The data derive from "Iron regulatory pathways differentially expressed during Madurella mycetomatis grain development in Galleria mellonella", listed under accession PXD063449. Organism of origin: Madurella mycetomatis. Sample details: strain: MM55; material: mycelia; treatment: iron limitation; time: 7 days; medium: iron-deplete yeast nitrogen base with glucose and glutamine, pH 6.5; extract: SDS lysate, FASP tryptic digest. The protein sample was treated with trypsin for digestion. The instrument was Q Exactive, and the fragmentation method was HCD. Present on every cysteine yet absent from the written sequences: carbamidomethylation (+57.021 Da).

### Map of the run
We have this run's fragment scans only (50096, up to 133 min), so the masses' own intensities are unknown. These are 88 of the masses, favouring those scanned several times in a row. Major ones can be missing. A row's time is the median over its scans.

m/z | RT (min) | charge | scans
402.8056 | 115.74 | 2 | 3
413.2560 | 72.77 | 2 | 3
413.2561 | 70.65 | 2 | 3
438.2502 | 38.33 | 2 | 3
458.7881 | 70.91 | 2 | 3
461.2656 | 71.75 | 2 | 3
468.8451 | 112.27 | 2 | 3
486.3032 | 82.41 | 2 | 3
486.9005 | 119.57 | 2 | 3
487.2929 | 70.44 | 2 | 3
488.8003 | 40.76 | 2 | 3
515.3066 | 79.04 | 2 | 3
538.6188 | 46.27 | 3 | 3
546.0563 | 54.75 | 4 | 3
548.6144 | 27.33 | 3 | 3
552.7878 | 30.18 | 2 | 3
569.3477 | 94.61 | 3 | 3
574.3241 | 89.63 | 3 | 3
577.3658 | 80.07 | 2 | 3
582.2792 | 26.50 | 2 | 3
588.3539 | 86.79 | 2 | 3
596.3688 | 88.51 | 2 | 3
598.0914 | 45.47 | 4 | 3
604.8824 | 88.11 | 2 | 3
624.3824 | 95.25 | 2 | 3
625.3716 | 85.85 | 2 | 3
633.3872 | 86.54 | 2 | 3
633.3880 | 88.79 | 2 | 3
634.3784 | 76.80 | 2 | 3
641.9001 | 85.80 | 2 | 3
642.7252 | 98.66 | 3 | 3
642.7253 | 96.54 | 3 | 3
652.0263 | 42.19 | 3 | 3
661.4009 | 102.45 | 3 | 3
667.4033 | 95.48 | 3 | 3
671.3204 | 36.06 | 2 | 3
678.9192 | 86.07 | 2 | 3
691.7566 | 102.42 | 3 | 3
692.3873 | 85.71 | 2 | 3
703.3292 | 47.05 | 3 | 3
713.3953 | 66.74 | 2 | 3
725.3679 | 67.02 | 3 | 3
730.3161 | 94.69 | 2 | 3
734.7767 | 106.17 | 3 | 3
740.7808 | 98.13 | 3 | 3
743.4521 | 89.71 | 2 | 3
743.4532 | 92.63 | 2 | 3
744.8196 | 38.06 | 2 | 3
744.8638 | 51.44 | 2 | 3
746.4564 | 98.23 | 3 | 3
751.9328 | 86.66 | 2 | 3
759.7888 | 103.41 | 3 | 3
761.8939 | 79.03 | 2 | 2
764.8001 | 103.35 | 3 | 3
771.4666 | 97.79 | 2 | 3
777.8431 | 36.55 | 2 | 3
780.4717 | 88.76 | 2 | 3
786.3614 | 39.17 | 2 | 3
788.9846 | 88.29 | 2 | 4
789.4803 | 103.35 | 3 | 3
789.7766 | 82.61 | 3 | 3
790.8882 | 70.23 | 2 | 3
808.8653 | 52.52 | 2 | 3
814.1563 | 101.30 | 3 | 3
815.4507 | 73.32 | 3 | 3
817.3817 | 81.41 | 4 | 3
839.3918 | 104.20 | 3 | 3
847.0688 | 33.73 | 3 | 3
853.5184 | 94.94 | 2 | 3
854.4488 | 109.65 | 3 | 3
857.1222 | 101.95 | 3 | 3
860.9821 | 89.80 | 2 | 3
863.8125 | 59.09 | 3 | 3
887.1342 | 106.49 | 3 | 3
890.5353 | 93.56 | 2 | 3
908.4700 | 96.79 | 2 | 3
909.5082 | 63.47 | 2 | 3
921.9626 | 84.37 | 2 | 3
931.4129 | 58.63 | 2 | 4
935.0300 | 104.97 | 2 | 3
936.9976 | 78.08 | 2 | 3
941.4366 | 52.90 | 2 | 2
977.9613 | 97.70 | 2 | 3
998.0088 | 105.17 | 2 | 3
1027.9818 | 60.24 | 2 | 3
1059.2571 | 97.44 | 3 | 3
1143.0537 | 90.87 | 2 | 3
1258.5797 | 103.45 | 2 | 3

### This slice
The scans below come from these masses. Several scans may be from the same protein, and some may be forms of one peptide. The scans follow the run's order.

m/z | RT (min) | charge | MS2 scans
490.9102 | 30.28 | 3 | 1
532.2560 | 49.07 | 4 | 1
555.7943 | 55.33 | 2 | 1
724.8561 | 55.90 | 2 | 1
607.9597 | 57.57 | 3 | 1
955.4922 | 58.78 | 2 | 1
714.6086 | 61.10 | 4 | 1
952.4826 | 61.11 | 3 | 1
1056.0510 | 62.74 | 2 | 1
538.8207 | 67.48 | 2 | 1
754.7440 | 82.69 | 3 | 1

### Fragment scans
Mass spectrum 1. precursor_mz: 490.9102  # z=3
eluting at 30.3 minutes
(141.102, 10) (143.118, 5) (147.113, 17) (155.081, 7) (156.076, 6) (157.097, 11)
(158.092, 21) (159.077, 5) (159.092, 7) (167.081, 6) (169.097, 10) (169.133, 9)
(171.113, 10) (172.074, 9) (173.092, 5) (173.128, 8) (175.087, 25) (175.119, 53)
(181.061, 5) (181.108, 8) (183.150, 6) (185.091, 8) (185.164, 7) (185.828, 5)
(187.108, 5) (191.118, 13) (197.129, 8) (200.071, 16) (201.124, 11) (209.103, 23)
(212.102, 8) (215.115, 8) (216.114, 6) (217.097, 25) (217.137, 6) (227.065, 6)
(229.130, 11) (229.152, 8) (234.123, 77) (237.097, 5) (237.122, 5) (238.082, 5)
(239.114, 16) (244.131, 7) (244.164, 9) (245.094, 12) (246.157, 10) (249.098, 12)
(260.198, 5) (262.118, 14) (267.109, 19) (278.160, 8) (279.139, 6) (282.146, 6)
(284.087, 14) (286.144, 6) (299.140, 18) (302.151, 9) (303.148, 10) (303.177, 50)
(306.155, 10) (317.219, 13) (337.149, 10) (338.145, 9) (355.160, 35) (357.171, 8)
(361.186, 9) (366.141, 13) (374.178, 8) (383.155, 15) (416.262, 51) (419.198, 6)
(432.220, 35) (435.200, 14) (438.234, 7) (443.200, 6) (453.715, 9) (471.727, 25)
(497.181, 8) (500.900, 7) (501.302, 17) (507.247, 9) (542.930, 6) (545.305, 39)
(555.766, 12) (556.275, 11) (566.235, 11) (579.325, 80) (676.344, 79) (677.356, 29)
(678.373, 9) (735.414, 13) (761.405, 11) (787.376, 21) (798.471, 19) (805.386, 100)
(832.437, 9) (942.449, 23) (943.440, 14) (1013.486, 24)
Marked peaks:
y1: 175.119
y3: 303.177
y4: 432.220
y5: 545.305
y6: 676.344
y7: 805.386
y8: 942.449
y8^2+: 471.727
y9: 1013.486
y9^2+: 507.247
y10^2+: 555.766
b2: 262.118
b3: 361.186
y1-17: 158.092
y2-17: 215.115
y7-18: 787.376
b2-17: 245.094
a2: 234.123
int PAH: 306.155
int AHE: 338.145
int PAHE: 435.200
int PAHEM: 566.235
Match: NFVPAHEMIEAGR (almost certain, 99%)
Source protein: Formate dehydrogenase (MMYC01_209137, A0A175VRK1)

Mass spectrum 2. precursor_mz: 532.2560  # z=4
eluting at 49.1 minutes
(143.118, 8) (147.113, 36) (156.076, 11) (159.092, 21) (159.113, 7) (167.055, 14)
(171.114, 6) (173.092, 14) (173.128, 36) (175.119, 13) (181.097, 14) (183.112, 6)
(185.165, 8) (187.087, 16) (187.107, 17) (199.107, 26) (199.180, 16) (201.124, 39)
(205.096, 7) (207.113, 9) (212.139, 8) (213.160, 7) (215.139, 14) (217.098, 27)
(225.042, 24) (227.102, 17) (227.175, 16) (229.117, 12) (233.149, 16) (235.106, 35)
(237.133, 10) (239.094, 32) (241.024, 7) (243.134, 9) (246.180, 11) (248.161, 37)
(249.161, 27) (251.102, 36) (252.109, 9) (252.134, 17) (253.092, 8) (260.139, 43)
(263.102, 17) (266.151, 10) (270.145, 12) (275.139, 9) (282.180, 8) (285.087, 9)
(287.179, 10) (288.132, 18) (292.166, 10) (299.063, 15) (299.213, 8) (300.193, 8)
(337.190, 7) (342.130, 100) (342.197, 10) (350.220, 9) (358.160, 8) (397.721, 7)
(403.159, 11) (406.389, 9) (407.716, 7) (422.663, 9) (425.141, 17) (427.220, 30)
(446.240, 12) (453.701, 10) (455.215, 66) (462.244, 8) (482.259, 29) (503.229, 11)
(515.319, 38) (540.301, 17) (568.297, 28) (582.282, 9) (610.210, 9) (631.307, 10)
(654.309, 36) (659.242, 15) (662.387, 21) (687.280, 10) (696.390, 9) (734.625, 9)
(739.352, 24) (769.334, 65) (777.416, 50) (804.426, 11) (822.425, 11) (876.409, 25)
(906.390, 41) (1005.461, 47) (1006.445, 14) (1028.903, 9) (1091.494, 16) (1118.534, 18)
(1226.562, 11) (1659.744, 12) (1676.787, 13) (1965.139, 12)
Marked peaks:
y1: 147.113
y2: 248.161
y4: 482.259
y6: 654.309
y7: 769.334
y8: 906.390
y8^2+: 453.701
y9: 1005.461
y9^2+: 503.229
y10: 1118.534
b2: 263.102
a2: 235.106
int PED: 342.130
int IVH: 350.220
int EDL: 358.160
int HN(deam)GD: 425.141
int PEDL: 455.215
int PEDLI: 568.297
Match: FDYKPEDLIVHN(deam)GDYATK (almost certain, 99%)
Source protein: Formate dehydrogenase (MMYC01_209137, A0A175VRK1)

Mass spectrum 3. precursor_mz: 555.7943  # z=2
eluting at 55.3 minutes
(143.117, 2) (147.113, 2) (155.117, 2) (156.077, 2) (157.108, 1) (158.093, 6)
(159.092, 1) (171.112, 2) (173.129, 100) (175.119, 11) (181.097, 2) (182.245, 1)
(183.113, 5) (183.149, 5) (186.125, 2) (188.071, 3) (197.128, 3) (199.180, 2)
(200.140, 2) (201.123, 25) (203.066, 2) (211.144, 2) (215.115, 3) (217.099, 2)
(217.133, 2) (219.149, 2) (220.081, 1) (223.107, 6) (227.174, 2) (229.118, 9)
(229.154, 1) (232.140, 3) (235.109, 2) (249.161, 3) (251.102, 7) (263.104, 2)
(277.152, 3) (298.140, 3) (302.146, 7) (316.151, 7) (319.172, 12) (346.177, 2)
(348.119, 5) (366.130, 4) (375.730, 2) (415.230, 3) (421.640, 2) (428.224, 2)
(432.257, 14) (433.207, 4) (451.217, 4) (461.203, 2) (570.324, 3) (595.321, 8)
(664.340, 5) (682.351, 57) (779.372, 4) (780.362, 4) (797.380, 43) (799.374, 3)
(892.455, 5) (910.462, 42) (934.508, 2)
Marked peaks:
y1: 175.119
y2: 232.140
y3: 319.172
y4: 432.257
y5: 595.321
y6: 682.351
y7: 797.380
y8: 910.462
b2: 201.123
y1-18: 157.108
y1-17: 158.093
y2-17: 215.115
y3-17: 302.146
y4-17: 415.230
y6-18: 664.340
y7-18: 779.372
y8-18: 892.455
b2-18: 183.113
a2: 173.129
int IL-28: 199.180
int DS: 203.066
int SY-28: 223.107
int IL: 227.174
int LD: 229.118
int YL-28: 249.161
int SY: 251.102
int YL: 277.152
int LDS-18: 298.140
int LDS: 316.151
int DSY-18: 348.119
int DSY: 366.130
int SYLS: 451.217
Match: SILDSYLSGR (almost certain, 99%)
Source protein: Formate dehydrogenase (MMYC01_209137, A0A175VRK1)

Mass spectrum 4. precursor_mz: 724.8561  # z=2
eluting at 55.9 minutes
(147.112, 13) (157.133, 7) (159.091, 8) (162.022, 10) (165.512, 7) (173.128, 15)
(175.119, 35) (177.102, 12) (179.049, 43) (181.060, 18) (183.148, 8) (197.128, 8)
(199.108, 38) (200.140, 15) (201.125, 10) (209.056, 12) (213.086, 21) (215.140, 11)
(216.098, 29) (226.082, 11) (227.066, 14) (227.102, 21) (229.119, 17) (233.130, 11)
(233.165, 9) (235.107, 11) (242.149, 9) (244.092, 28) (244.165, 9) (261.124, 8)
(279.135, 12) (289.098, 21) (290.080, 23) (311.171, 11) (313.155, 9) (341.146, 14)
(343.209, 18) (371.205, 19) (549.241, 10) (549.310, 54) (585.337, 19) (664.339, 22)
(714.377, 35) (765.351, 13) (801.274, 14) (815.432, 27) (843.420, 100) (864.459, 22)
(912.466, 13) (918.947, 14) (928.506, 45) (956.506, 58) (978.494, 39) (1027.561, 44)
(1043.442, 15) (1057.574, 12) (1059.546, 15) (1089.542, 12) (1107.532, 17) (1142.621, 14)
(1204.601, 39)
Marked peaks:
y1: 179.049
b3: 371.205
b5: 585.337
b6: 714.377
b7: 843.420
b8: 956.506
y2-18: 289.098
y2-17: 290.080
a3: 343.209
a7: 815.432
a8: 928.506
Match: RVDTLEELVSQC (almost certain, 99%)
Source protein: Formate dehydrogenase (MMYC01_209137, A0A175VRK1)

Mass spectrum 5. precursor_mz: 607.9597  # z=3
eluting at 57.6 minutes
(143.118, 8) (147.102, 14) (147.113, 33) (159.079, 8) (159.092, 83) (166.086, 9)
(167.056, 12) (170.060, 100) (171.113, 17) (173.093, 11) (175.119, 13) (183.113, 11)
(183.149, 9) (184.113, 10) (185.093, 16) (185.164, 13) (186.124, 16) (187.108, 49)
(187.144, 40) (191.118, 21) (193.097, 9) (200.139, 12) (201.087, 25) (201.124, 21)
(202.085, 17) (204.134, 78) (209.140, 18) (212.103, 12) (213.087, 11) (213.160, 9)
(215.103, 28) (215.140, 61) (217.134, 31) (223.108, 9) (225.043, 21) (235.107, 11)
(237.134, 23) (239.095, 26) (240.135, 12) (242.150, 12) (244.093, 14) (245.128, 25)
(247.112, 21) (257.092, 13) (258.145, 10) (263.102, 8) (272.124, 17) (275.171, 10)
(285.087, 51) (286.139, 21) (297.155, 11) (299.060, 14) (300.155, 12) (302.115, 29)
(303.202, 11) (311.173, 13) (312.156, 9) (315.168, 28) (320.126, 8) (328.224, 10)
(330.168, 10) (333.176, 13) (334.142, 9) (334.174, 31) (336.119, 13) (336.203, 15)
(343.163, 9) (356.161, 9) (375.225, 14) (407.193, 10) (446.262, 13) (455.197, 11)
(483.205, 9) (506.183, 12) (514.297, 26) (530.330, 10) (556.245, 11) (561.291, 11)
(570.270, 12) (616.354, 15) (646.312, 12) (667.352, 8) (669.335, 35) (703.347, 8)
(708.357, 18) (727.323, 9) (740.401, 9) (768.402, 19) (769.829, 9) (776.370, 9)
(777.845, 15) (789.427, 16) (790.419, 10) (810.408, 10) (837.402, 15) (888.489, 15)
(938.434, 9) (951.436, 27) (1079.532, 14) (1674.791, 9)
Marked peaks:
y1: 147.113
y2: 204.134
y3: 333.176
y4: 446.262
y5: 561.291
y6: 708.357
y7: 837.402
y8: 951.436
y9: 1079.532
b2: 302.115
y2-18: 186.124
y2-17: 187.108
y3-18: 315.168
int AEA: 272.124
int DVA: 286.139
int VAE: 300.155
int AEAA: 343.163
W immonium: 159.092
Match: WDVAEAAKNEFDLEGK (almost certain, 99%)
Source protein: Formate dehydrogenase (MMYC01_209137, A0A175VRK1)
Likely co-fragmented peptide: HVVFGEVLEGYDVVEK, charge 3, m/z 606.98; its peaks: b2 237.134, b3 336.203, y3 375.225, b6 669.335, b7 768.402

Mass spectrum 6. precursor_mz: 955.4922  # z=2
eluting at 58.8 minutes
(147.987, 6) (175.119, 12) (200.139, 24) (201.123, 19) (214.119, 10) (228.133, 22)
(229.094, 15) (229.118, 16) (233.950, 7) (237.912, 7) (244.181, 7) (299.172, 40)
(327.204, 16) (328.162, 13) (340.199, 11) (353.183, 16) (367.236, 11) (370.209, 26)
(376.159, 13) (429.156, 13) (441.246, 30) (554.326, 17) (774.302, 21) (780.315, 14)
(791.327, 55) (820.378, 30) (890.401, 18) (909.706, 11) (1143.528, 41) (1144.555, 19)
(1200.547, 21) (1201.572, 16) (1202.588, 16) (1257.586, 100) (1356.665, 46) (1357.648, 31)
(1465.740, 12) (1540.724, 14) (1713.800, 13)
Marked peaks: no ion series assigned
Match: unidentified

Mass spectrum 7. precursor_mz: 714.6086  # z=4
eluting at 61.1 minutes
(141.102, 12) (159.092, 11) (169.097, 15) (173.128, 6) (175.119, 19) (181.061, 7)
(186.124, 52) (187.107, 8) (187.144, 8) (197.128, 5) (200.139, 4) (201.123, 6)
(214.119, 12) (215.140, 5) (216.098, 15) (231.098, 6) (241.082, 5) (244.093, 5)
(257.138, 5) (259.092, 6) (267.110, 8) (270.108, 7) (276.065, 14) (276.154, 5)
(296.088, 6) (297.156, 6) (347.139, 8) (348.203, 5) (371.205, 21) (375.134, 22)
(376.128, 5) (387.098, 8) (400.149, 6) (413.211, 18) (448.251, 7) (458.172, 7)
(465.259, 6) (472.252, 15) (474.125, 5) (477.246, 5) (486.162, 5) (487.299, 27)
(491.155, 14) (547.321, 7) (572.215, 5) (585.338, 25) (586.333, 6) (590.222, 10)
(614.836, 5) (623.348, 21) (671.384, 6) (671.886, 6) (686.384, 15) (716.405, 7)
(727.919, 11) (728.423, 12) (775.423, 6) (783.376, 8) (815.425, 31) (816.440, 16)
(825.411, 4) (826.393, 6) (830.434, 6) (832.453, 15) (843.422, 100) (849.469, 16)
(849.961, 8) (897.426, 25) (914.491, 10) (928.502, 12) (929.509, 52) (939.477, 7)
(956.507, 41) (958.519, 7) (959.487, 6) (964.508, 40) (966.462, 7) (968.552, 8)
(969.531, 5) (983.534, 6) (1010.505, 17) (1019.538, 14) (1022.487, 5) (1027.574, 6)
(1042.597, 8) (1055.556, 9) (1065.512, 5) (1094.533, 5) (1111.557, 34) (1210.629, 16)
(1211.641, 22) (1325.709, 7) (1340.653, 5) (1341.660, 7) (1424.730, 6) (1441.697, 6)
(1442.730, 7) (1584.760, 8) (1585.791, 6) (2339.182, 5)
Marked peaks:
y2: 276.154
y3: 413.211
y5: 623.348
y6: 783.376
y7: 897.426
y8: 1010.505
y9: 1111.557
y10: 1210.629
y12: 1424.730
y13: 1584.760
b3: 371.205
b4: 472.252
b5: 585.338
b7: 843.422
b8: 956.507
b9: 1055.556
y9-17: 1094.533
y23-18^2+: 1340.653
b7-18: 825.411
b7-17: 826.393
b8-17: 939.477
a7: 815.425
a9: 1027.574
int PLH: 348.203
int CDV: 375.134
int SQC: 376.128
int PLHE: 477.246
int SQCD: 491.155
y10 iso1: 1211.641
Match: RVDTLEELVSQCDVVTINCPLHEK with an M+1 precursor (almost certain, 99%)
Source protein: Formate dehydrogenase (MMYC01_209137, A0A175VRK1)

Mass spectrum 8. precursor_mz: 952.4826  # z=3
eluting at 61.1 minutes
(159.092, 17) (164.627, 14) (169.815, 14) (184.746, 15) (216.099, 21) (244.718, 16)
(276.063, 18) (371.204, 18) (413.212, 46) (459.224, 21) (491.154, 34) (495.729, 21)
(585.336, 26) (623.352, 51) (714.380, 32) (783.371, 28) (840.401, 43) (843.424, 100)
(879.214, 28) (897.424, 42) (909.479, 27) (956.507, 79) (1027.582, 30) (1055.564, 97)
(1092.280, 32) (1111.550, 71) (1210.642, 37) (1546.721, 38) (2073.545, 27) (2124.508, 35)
Marked peaks:
y3: 413.212
y5: 623.352
y6: 783.371
y7: 897.424
y9: 1111.550
y10: 1210.642
b3: 371.204
b5: 585.336
b6: 714.380
b7: 843.424
b8: 956.507
b9: 1055.564
a9: 1027.582
int SQ: 216.099
int CD: 276.063
int SQCD: 491.154
Match: RVDTLEELVSQCDVVTINCPLHEK with an M+1 precursor (highly likely, 85%); else RVDTLEELVSQ(deam)CDVVTINCPLHEK (less likely, 5%)
Source protein: Formate dehydrogenase (MMYC01_209137, A0A175VRK1)

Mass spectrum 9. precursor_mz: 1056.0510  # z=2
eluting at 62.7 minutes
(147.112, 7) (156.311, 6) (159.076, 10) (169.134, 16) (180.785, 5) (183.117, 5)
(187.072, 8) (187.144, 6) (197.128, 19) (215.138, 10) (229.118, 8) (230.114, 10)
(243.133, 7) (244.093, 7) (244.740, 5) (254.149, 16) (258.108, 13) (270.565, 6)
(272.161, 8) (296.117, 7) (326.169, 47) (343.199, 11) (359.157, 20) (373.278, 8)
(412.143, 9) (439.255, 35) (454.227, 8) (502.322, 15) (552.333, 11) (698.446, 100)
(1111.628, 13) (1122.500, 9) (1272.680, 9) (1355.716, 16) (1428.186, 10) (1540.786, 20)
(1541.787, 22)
Marked peaks:
y1: 147.112
y3: 373.278
y4: 502.322
y6: 698.446
y11: 1111.628
y16: 1540.786
b2: 215.138
b3: 272.161
b4: 343.199
b2-18: 197.128
b3-18: 254.149
b5-18: 454.227
a2: 187.144
int TG: 159.076
int GE: 187.072
int EV: 229.118
int TGA: 230.114
int EL: 243.133
int GEG: 244.093
int GAE: 258.108
int PVE: 326.169
int TGAE: 359.157
int IPVE: 439.255
int PVELL: 552.333
y16 iso1: 1541.787
Match: LTGAEVGEGGEGGEGIPVELLK (highly likely, 90%)
Source protein: TIP41-like protein (MMYC01_202576, A0A175W575)

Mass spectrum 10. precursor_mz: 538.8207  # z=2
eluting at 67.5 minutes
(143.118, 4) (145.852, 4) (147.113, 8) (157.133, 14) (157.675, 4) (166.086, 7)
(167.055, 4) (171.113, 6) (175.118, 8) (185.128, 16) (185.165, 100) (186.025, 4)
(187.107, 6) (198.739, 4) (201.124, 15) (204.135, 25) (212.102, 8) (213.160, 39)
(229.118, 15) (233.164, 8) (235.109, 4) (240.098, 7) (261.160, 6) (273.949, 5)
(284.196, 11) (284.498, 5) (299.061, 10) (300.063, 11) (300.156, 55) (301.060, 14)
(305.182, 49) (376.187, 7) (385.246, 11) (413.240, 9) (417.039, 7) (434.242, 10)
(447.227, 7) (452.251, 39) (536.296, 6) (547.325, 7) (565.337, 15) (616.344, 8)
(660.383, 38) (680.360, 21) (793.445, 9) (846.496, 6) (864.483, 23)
Marked peaks:
y1: 147.113
y2: 204.135
y3: 261.160
y4: 376.187
y8: 864.483
b2: 213.160
y2-17: 187.107
a2: 185.165
Match: VLLVLYDGGK (almost certain, 98%)
Source protein: Formate dehydrogenase (MMYC01_209137, A0A175VRK1)

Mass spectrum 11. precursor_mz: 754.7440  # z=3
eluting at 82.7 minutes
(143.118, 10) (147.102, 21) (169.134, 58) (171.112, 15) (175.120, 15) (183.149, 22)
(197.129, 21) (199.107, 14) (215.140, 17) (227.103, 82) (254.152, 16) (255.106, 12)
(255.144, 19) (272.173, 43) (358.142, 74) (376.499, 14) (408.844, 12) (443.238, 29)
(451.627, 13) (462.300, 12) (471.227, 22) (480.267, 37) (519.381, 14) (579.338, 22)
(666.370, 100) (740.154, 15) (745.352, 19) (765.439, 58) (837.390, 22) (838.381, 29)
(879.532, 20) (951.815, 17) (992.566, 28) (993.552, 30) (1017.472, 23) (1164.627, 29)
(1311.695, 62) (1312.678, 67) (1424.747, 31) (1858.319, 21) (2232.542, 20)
Marked peaks:
y1: 175.120
y2: 272.173
y4: 480.267
y5: 579.338
y6: 666.370
y7: 765.439
y9: 992.566
y12: 1311.695
b2: 171.112
y2-17: 255.144
a2: 143.118
int PEM: 358.142
int PEMI: 471.227
Match: LGIPVPEMIFGDNLVSVAHPR with an M+1 precursor (almost certain, 99%)
Source protein: TIP41-like protein (MMYC01_202576, A0A175W575)

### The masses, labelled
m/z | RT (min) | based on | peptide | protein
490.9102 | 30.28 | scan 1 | NFVPAHEMIEAGR | Formate dehydrogenase (A0A175VRK1)
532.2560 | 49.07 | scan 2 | FDYKPEDLIVHN(deam)GDYATK | Formate dehydrogenase (A0A175VRK1)
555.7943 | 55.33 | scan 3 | SILDSYLSGR | Formate dehydrogenase (A0A175VRK1)
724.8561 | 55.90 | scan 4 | RVDTLEELVSQC | Formate dehydrogenase (A0A175VRK1)
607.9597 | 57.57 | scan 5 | WDVAEAAKNEFDLEGK | Formate dehydrogenase (A0A175VRK1)
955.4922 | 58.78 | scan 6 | unlabelled | -
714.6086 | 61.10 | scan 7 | RVDTLEELVSQCDVVTINCPLHEK with an M+1 precursor | Formate dehydrogenase (A0A175VRK1)
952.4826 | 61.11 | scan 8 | RVDTLEELVSQCDVVTINCPLHEK with an M+1 precursor | Formate dehydrogenase (A0A175VRK1)
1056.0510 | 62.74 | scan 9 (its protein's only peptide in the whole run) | LTGAEVGEGGEGGEGIPVELLK | TIP41-like protein (A0A175W575) (rests on one peptide)
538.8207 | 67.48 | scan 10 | VLLVLYDGGK | Formate dehydrogenase (A0A175VRK1)
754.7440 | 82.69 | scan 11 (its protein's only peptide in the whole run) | LGIPVPEMIFGDNLVSVAHPR with an M+1 precursor | TIP41-like protein (A0A175W575) (rests on one peptide)

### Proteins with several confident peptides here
- Scans 1, 2, 3, 4, 5, 7, 8 and 10: 7 peptides of Formate dehydrogenase (MMYC01_209137, A0A175VRK1). These scans cover residues 71-80, 205-233, 279-302 and 397-424 of its 432 residues.
- Scans 9 and 11: 2 peptides of TIP41-like protein (MMYC01_202576, A0A175W575). These scans cover residues 48-68 and 140-161 of its 287 residues.